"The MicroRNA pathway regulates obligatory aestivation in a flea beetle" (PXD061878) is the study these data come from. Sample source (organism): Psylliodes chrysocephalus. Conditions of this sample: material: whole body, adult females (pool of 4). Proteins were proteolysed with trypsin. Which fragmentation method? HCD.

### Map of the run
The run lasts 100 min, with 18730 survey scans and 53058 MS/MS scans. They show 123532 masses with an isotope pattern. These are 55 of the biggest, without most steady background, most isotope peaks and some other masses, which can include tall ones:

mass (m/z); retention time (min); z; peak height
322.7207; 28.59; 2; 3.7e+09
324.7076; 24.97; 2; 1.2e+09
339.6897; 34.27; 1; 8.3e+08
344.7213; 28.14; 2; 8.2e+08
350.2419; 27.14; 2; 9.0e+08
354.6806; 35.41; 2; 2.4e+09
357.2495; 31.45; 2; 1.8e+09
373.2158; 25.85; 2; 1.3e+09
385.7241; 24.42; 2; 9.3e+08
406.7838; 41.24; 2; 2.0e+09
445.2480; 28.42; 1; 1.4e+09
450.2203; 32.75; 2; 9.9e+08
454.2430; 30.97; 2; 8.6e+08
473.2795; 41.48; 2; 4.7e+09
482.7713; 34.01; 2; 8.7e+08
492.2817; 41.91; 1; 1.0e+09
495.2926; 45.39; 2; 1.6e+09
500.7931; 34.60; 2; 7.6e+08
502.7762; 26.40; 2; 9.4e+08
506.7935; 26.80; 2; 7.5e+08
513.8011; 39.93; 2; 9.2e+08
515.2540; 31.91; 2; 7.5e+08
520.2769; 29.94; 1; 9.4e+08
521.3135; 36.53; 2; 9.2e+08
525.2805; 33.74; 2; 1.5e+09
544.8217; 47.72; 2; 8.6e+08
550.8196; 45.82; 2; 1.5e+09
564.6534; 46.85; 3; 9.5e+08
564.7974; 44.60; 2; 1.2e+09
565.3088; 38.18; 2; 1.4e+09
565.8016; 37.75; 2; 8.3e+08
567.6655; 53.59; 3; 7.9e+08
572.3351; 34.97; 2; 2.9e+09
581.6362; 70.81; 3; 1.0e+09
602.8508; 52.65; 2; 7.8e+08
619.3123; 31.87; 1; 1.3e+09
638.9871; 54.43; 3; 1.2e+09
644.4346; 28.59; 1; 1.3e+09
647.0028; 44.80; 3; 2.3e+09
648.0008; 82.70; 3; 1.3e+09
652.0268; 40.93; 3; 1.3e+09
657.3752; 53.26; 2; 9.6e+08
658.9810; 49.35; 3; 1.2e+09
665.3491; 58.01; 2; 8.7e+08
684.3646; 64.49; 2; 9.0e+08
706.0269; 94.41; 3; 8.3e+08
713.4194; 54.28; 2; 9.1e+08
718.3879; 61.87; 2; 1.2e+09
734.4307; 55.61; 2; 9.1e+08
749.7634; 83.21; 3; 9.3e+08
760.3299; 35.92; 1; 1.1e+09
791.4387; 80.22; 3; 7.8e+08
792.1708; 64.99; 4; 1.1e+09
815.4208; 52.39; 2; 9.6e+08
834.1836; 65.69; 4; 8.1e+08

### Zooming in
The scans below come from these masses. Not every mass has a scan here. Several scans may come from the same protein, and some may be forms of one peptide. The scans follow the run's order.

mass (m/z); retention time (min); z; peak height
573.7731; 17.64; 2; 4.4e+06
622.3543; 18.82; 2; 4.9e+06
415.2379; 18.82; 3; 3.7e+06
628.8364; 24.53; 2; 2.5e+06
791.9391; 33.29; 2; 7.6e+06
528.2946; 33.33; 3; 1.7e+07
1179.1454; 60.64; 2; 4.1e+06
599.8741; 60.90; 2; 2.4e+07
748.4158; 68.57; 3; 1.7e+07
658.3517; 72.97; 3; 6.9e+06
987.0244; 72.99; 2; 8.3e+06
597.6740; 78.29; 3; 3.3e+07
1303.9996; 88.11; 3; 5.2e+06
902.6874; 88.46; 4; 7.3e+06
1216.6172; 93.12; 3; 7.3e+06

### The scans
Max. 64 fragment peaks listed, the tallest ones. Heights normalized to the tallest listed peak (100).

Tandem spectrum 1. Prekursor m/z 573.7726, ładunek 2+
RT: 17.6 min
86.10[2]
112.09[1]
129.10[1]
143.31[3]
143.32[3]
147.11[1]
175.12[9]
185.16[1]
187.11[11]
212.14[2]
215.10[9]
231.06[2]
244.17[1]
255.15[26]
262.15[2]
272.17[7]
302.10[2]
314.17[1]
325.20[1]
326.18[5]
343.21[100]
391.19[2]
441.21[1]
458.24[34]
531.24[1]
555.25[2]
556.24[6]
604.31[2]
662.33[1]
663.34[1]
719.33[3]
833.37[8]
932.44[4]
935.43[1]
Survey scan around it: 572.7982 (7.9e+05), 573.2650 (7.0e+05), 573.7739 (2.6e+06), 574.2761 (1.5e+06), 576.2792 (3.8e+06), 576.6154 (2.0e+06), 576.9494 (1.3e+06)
Fragment ions: 175.12 [y1 +R], 262.15 [y2 +S], 391.19 [y3 +E], 604.31 [y5 +NV], 719.33 [y6 +D], 833.37 [y7 +N], 932.44 [y8 +V], 215.10 [b2 +DV], 314.17 [b3 +V], 187.11 [a2], 112.09 [imm. R-NH3]
Proposed peptide: DVVNDNVESR, 99%

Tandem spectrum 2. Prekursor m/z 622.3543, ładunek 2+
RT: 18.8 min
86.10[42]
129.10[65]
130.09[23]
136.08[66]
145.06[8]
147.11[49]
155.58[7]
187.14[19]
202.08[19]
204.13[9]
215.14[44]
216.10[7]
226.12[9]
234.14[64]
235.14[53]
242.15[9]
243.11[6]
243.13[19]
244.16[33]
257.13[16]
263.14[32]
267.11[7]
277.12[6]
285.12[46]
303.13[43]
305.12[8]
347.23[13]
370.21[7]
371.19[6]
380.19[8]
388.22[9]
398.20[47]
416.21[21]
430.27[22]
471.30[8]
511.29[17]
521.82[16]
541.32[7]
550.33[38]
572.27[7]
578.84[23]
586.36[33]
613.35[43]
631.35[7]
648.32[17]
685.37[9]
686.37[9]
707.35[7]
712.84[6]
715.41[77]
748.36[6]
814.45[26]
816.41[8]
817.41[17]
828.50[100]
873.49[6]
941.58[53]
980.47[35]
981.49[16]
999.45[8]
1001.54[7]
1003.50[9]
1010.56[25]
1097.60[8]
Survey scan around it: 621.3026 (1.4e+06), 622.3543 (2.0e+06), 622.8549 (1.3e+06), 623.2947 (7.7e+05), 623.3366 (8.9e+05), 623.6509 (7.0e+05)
Fragment ions: 147.11 [y1 +K], 234.14 [y2 +S], 430.27 [y4 +PV], 586.36 [y5 +R], 715.41 [y6 +E], 828.50 [y7 +L], 941.58 [y8 +L], 471.30 [y8(2+)], 521.82 [y9(2+) +T], 550.33 [y10(2+) +G], 578.84 [y11(2+) +G], 145.06 [b2 +SG], 202.08 [b3 +G], 303.13 [b4 +T], 416.21 [b5 +L], 814.45 [b8 +LER], 1010.56 [b10 +PV], 1097.60 [b11 +S], 129.10 [y1-H2O], 130.09 [y1-NH3], 541.32 [y10-H2O(2+)], 285.12 [b4-H2O], 398.20 [b5-H2O], 511.29 [b6-H2O], 388.22 [a5], 613.35 [p-H2O(2+)], 187.14 [internal TL-CO], 215.14 [internal TL], 216.10 [internal GGT], 243.13 [internal LE], 86.10 [imm. L/I]
Proposed peptide: SGGTLLERPVSK, 99%

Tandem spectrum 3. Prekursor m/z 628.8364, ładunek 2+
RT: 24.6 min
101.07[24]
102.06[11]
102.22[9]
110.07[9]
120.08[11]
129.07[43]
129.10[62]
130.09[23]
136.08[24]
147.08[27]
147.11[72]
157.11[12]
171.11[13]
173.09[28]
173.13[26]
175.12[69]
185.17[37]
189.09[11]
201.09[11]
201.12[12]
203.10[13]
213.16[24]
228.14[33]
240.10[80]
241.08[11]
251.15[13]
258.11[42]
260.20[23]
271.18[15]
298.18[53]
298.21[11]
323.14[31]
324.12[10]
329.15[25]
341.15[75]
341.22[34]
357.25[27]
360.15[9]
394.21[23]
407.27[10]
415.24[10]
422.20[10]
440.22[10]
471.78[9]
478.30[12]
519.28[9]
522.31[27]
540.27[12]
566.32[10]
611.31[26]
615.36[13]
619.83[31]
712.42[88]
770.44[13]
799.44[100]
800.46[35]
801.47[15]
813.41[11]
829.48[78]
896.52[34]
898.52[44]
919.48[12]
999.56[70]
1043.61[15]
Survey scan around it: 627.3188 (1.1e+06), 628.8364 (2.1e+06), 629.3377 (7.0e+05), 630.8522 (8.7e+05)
Fragment ions: 147.11 [y1 +K], 260.20 [y2 +L], 407.27 [y3 +F], 478.30 [y4 +A], 615.36 [y5 +H], 712.42 [y6 +P], 799.44 [y7 +S], 898.52 [y8 +V], 999.56 [y9 +T], 258.11 [b2 +EQ], 129.10 [y1-H2O], 130.09 [y1-NH3], 240.10 [b2-H2O], 241.08 [b2-NH3], 341.15 [b3-H2O], 440.22 [b4-H2O], 102.06 [a1], 619.83 [p-H2O(2+)], 173.13 [internal TV-CO], 201.12 [internal TV], 101.07 [imm. Q], 110.07 [imm. H], 120.08 [imm. F]
Proposed peptide: EQTVSPHAFLK, 99%

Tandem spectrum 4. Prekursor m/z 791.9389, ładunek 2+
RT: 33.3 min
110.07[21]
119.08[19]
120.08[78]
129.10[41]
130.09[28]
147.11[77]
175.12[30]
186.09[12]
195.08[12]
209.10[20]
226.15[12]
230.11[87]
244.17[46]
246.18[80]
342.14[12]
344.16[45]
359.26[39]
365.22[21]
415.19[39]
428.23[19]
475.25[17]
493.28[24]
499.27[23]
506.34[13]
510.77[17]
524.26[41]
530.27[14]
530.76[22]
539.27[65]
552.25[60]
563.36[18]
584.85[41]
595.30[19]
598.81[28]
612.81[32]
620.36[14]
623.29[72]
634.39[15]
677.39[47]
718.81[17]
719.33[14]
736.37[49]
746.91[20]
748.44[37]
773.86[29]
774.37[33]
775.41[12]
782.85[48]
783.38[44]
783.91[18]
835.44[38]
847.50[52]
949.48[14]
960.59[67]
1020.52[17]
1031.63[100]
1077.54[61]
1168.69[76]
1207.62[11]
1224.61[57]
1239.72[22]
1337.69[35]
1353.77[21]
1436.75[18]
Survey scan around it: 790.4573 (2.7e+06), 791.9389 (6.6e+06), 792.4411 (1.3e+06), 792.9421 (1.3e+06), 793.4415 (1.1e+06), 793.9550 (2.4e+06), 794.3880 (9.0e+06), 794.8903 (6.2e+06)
Fragment ions: 147.11 [y1 +K], 246.18 [y2 +V], 359.26 [y3 +L], 506.34 [y4 +F], 563.36 [y5 +G], 634.39 [y6 +A], 748.44 [y7 +N], 847.50 [y8 +V], 960.59 [y9 +I], 1031.63 [y10 +A], 1168.69 [y11 +H], 584.85 [y11(2+)], 1239.72 [y12 +A], 620.36 [y12(2+)], 1353.77 [y13 +N], 677.39 [y13(2+)], 230.11 [b2 +TQ], 344.16 [b3 +N], 415.19 [b4 +A], 552.25 [b5 +H], 623.29 [b6 +A], 736.37 [b7 +I], 835.44 [b8 +V], 949.48 [b9 +N], 475.25 [b9(2+)], 1020.52 [b10 +A], 510.77 [b10(2+)], 1077.54 [b11 +G], 539.27 [b11(2+)], 1224.61 [b12 +F], 612.81 [b12(2+)], 1337.69 [b13 +L], 1436.75 [b14 +V], 129.10 [y1-H2O], 130.09 [y1-NH3], 530.27 [b11-H2O(2+)], 530.76 [b11-NH3(2+)], 524.26 [a5], 595.30 [a6], 186.09 [internal NA], 209.10 [internal AH], 110.07 [imm. H], 120.08 [imm. F]
Proposed peptide: TQNAHAIVNAGFLVK, 99%

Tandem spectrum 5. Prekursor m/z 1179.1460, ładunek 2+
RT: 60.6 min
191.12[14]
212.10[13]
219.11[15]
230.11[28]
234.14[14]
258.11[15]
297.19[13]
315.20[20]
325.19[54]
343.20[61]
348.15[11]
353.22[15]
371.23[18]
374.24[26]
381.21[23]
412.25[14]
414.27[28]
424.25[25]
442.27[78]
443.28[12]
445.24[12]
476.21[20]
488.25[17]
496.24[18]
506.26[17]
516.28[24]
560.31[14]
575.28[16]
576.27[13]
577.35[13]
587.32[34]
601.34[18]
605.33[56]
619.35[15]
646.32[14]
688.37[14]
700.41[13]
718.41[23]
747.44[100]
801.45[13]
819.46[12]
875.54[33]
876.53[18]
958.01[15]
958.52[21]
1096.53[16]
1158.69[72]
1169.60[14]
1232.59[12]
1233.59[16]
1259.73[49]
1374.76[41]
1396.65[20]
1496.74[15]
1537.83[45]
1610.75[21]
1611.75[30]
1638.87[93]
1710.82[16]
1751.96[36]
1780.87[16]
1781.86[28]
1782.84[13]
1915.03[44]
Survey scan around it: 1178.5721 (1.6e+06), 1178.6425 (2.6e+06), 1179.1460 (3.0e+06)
Fragment ions: 374.24 [y3 +NIK], 747.44 [y6 +PYI], 875.54 [y7 +K], 1158.69 [y10 +PSV], 1259.73 [y11 +T], 1374.76 [y12 +D], 1537.83 [y13 +Y], 1638.87 [y14 +T], 1751.96 [y15 +I], 1915.03 [y16 +Y], 958.01 [y16(2+)], 230.11 [b3 +AAS], 343.20 [b4 +L], 442.27 [b5 +V], 605.33 [b6 +Y], 718.41 [b7 +I], 819.46 [b8 +T], 212.10 [b3-H2O], 325.19 [b4-H2O], 424.25 [b5-H2O], 587.32 [b6-H2O], 700.41 [b7-H2O], 801.45 [b8-H2O], 315.20 [a4], 414.27 [a5], 371.23 [internal ASLV], 412.25 [internal PSVK], 488.25 [internal PYIN], 601.34 [internal PYINI], 958.52 [y16(2+) isotope]
Proposed peptide: AASLVYITYDTPSVKPYINIK via the M+1 peak, 99%

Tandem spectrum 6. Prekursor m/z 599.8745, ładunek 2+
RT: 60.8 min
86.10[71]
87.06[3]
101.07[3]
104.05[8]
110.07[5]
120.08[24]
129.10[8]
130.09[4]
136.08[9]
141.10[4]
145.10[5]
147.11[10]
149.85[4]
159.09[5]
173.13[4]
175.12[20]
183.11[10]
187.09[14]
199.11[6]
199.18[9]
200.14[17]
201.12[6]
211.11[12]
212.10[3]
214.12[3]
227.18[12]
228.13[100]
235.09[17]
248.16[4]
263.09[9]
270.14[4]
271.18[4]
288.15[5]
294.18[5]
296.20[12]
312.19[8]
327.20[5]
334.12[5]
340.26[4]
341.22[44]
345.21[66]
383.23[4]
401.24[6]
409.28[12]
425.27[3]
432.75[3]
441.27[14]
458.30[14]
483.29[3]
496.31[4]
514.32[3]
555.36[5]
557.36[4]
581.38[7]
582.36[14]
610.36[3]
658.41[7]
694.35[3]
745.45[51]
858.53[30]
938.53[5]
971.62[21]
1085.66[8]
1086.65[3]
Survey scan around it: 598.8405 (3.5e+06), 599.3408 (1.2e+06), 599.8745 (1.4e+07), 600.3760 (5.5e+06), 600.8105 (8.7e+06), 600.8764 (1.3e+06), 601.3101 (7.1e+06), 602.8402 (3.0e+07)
Fragment ions: 147.11 [y1 +K], 248.16 [y2 +T], 345.21 [y3 +P], 458.30 [y4 +L], 557.36 [y5 +V], 658.41 [y6 +T], 745.45 [y7 +S], 858.53 [y8 +L], 971.62 [y9 +L], 1085.66 [y10 +N], 228.13 [b2 +IN], 341.22 [b3 +L], 129.10 [y1-H2O], 130.09 [y1-NH3], 327.20 [y3-H2O], 441.27 [y4-NH3], 211.11 [b2-NH3], 200.14 [a2], 173.13 [internal LS-CO], 183.11 [internal LS-H2O], 199.11 [internal PT], 199.18 [internal LL-CO], 201.12 [internal LS], 227.18 [internal LL], 270.14 [internal STV-H2O], 288.15 [internal STV], 294.18 [internal LPT-H2O], 312.19 [internal LPT], 401.24 [internal LSTV], 86.10 [imm. L/I], 87.06 [imm. N]
Proposed peptide: INLLSTVLPTK, 99%

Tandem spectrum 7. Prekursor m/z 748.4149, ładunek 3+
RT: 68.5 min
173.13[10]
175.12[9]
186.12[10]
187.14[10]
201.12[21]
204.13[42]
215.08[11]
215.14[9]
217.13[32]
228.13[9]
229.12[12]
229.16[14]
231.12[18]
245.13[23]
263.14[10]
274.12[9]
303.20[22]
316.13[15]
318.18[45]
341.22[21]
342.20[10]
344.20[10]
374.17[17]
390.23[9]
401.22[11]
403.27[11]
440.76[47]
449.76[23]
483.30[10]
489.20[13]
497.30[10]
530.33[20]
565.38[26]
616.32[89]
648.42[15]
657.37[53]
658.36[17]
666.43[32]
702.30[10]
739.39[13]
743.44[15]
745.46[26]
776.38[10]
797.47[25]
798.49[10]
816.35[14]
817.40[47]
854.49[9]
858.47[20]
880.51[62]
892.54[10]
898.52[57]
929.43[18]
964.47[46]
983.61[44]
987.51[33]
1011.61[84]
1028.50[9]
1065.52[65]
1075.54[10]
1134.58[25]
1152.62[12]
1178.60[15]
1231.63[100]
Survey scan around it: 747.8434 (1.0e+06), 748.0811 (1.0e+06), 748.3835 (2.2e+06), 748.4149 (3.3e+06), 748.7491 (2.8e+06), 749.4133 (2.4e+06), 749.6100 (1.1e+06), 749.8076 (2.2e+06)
Fragment ions: 204.13 [y2 +GK], 303.20 [y3 +V], 530.33 [y5 +NI], 743.44 [y7 +NV], 858.47 [y8 +D], 987.51 [y9 +E], 1134.58 [y10 +F], 1231.63 [y11 +P], 616.32 [y11(2+)], 565.38 [b5], 666.43 [b6 +T], 797.47 [b7 +M], 898.52 [b8 +T], 449.76 [b8(2+)], 1011.61 [b9 +L], 186.12 [y2-H2O], 648.42 [b6-H2O], 390.23 [b7-H2O(2+)], 880.51 [b8-H2O], 440.76 [b8-H2O(2+)], 497.30 [b9-H2O(2+)], 983.61 [a9], 173.13 [internal VT-CO], 187.14 [internal TL-CO], 201.12 [internal VT], 215.14 [internal TL], 217.13 [internal PF-CO], 228.13 [internal NI], 245.13 [internal PF], 374.17 [internal PFE], 489.20 [internal PFED]
Proposed peptide: LRVPVTMTLPFEDNVNIVGK via the M+1 peak, 99%

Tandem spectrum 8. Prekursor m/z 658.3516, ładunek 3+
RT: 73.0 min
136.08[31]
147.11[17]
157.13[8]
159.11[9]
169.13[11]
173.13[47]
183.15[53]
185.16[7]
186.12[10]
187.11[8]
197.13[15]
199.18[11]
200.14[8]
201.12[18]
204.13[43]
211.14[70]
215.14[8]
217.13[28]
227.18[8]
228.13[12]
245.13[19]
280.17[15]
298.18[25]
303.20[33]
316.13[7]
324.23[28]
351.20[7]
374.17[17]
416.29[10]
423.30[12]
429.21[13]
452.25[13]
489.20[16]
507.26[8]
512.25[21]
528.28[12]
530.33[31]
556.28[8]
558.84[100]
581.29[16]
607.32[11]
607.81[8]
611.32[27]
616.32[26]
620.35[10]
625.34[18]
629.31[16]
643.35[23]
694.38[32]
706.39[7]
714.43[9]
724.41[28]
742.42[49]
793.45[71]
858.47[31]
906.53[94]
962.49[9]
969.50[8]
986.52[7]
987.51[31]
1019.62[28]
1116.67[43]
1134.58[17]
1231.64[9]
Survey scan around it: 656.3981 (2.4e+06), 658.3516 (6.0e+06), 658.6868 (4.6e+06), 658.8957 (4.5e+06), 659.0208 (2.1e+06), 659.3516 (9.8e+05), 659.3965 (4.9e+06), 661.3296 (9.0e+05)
Fragment ions: 147.11 [y1 +K], 204.13 [y2 +G], 303.20 [y3 +V], 416.29 [y4 +I], 530.33 [y5 +N], 858.47 [y8 +DNV], 987.51 [y9 +E], 1134.58 [y10 +F], 1231.64 [y11 +P], 616.32 [y11(2+)], 197.13 [b2 +VP], 528.28 [b5 +VTM], 742.42 [b7 +TL], 186.12 [y2-H2O], 187.11 [y2-NH3], 969.50 [y9-H2O], 607.32 [y11-H2O(2+)], 607.81 [y11-NH3(2+)], 611.32 [b6-H2O], 724.41 [b7-H2O], 169.13 [a2], 714.43 [a7], 374.17 [internal PFE], 429.21 [internal PVTM], 489.20 [internal PFED], 643.35 [internal PVTMTL]
Proposed peptide: VPVTMTLPFEDNVNIVGK, 95%
Probable co-eluting peptide: SLPLIVLETGFK, 2+, precursor 658.89. Ions: 201.12 [b2], 298.18 [b3], 351.20 [y3], 452.25 [y4], 581.29 [y5], 694.38 [y6], 793.45 [y7], 906.53 [y8], 1019.62 [y9], 1116.67 [y10]

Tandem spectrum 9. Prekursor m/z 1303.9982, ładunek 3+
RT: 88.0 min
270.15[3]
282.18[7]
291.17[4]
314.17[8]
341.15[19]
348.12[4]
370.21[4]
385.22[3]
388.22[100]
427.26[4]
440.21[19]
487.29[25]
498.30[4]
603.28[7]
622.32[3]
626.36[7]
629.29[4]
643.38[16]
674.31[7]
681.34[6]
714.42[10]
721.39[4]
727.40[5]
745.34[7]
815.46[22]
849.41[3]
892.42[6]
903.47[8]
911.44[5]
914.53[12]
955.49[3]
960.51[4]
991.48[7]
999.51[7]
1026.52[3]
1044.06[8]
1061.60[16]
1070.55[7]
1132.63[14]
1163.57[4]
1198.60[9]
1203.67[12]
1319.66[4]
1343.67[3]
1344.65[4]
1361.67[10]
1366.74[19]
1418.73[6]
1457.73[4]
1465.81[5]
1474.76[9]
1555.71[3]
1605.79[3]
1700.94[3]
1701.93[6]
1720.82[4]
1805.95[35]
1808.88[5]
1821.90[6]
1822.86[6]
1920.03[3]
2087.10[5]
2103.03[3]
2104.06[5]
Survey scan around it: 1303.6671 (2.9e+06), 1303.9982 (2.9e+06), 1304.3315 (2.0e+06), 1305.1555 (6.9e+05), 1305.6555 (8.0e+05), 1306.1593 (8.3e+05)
Fragment ions: 291.17 [y3 +GSK], 388.22 [y4 +P], 487.29 [y5 +V], 643.38 [y7 +GV], 714.42 [y8 +A], 815.46 [y9 +T], 914.53 [y10 +V], 1061.60 [y11 +F], 1132.63 [y12 +A], 1203.67 [y13 +A], 1366.74 [y14 +Y], 1465.81 [y15 +V], 1805.95 [y18 +PNE], 903.47 [y18(2+)], 2087.10 [y21 +PAL], 1044.06 [y21(2+)], 314.17 [b3 +LEA], 427.26 [b4 +L], 498.30 [b5 +A], 626.36 [b6 +Q], 727.40 [b7 +T], 999.51 [b10 +SGQ], 1070.55 [b11 +A], 1198.60 [b12 +Q], 1361.67 [b13 +Y], 1474.76 [b14 +I], 1605.79 [b15 +M], 1720.82 [b16 +D], 2103.03 [b20], 370.21 [y4-H2O], 1343.67 [b13-H2O], 1344.65 [b13-NH3], 1457.73 [b14-NH3], 270.15 [internal TPA], 282.18 [internal PAL], 341.15 [internal PNE], 348.12 [internal MDT], 440.21 [internal PNEV], 603.28 [internal PNEVY], 622.32 [internal PALPNE]
Proposed peptide: LEALAQTSGQAQYIMDTPALPNEVYAAFVTAGVVPGSK via the M+2 peak, 99%

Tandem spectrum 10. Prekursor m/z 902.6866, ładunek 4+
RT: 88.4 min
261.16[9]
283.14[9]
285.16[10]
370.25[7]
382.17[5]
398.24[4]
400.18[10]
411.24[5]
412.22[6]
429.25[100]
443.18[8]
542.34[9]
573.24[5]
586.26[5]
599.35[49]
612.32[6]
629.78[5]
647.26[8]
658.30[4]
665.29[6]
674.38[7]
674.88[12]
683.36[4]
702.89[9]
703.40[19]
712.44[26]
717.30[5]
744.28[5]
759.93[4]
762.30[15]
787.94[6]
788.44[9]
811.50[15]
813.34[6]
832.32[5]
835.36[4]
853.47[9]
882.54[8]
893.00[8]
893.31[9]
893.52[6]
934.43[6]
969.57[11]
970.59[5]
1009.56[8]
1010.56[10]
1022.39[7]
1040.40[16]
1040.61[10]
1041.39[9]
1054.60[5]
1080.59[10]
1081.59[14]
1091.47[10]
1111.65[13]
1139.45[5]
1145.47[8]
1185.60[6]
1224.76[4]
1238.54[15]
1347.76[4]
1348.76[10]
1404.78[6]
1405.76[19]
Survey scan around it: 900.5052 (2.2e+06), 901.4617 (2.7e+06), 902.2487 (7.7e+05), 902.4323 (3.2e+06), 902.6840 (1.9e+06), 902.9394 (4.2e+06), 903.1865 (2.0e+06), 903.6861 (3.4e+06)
Fragment ions: 261.16 [y2 +NK], 429.25 [y4 +PA], 599.35 [y6 +GI], 712.44 [y7 +L], 811.50 [y8 +V], 882.54 [y9 +A], 969.57 [y10 +S], 1040.61 [y11 +A], 1111.65 [y12 +A], 1091.47 [b10], 1238.54 [b11 +F], 411.24 [y4-H2O], 412.22 [y4-NH3], 283.14 [internal PAN], 400.18 [internal PSSQ], 443.18 [internal PTED], 586.26 [internal PSSQW], 647.26 [internal PTEDGF], 717.30 [internal PSSQWM]
Proposed peptide: VVPTEDGFDMFPSSQWMDANQLAASAVLGIPANK via the M+1 peak, 75%; else VVPTEDGFDMFPSSQWMDAN[+0.9840]QLAASAVLGIPANK, 10%
The extra dalton could be deamidation or an isotope peak.

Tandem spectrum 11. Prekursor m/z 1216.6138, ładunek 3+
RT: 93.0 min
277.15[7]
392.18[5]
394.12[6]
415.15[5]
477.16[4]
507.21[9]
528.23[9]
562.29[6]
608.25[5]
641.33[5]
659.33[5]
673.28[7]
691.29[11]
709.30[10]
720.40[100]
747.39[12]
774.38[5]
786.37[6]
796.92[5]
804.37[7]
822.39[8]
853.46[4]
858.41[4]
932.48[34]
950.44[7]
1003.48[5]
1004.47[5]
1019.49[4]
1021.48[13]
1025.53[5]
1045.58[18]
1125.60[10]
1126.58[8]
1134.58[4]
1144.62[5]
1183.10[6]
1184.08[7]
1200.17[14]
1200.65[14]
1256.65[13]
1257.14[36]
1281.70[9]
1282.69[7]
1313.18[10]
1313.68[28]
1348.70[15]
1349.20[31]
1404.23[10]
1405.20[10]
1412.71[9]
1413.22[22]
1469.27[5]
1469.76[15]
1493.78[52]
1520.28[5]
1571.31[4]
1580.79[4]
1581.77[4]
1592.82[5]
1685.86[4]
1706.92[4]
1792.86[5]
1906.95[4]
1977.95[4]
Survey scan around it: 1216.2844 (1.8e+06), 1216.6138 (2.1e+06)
Fragment ions: 720.40 [y6], 932.48 [y8 +PD], 1045.58 [y9 +L], 1144.62 [y10 +V], 1281.70 [y11 +H], 1493.78 [y13 +PD], 747.39 [y13(2+)], 1592.82 [y14 +V], 796.92 [y14(2+)], 853.46 [y15(2+) +L], 1025.53 [y18(2+) +NTE], 1125.60 [y20(2+) +SL], 1183.10 [y21(2+) +D], 1256.65 [y22(2+) +F], 1313.18 [y23(2+) +I], 1348.70 [y24(2+) +A], 1412.71 [y25(2+) +Q], 1469.27 [y26(2+) +L], 277.15 [b2 +LY], 392.18 [b3 +D], 507.21 [b4 +D], 608.25 [b5 +T], 709.30 [b6 +T], 822.39 [b7 +L], 950.44 [b8 +Q], 1021.48 [b9 +A], 1134.58 [b10 +I], 1404.23 [y25-NH3(2+)], 691.29 [b6-H2O], 804.37 [b7-H2O], 1003.48 [b9-H2O], 1004.47 [b9-NH3], 394.12 [internal YDD], 562.29 [internal PDHVL], 1257.14 [y22(2+) isotope], 1313.68 [y23(2+) isotope], 1349.20 [y24(2+) isotope], 1413.22 [y25(2+) isotope], 1469.76 [y26(2+) isotope]
Proposed peptide: LYDDTTLQAIFDSLNTELVPDHVLPDPSITFR via the M+2 peak, 95%

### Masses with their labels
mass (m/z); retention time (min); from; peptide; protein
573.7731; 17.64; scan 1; DVVNDNVESR; Indole-3-acetaldehyde oxidase (A0A9P0CKE7)
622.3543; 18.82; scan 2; SGGTLLERPVSK; Indole-3-acetaldehyde oxidase (A0A9P0CKE7)
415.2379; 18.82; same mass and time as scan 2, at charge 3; SGGTLLERPVSK; Indole-3-acetaldehyde oxidase (A0A9P0CKE7)
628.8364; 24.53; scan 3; EQTVSPHAFLK; Indole-3-acetaldehyde oxidase (A0A9P0CKE7)
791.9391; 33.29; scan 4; TQNAHAIVNAGFLVK; Indole-3-acetaldehyde oxidase (A0A9P0CKE7)
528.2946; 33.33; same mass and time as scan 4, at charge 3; TQNAHAIVNAGFLVK; Indole-3-acetaldehyde oxidase (A0A9P0CKE7)
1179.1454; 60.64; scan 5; AASLVYITYDTPSVKPYINIK via the M+1 peak; Indole-3-acetaldehyde oxidase (A0A9P0CKE7)
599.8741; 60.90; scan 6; INLLSTVLPTK; Indole-3-acetaldehyde oxidase (A0A9P0CKE7)
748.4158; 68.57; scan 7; LRVPVTMTLPFEDNVNIVGK via the M+1 peak; Indole-3-acetaldehyde oxidase (A0A9P0CKE7)
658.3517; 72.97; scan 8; VPVTMTLPFEDNVNIVGK; Indole-3-acetaldehyde oxidase (A0A9P0CKE7)
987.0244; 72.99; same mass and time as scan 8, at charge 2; VPVTMTLPFEDNVNIVGK; Indole-3-acetaldehyde oxidase (A0A9P0CKE7)
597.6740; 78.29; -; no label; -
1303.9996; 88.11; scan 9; LEALAQTSGQAQYIMDTPALPNEVYAAFVTAGVVPGSK via the M+2 peak; Indole-3-acetaldehyde oxidase (A0A9P0CKE7)
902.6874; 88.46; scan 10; VVPTEDGFDMFPSSQWMDANQLAASAVLGIPANK via the M+1 peak (uncertain); Indole-3-acetaldehyde oxidase (A0A9P0CKE7)
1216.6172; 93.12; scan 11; LYDDTTLQAIFDSLNTELVPDHVLPDPSITFR via the M+2 peak; Indole-3-acetaldehyde oxidase (A0A9P0CKE7)

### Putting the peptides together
- Scans 1, 2, 3, 4, 5, 6, 7, 8, 9, 10 and 11: 11 peptides of Indole-3-acetaldehyde oxidase (PSYICH_LOCUS2280, A0A9P0CKE7). These scans cover residues 350-360, 391-405, 440-471, 498-509, 530-567, 638-679, 709-742 and 775-794 of its 1249 residues.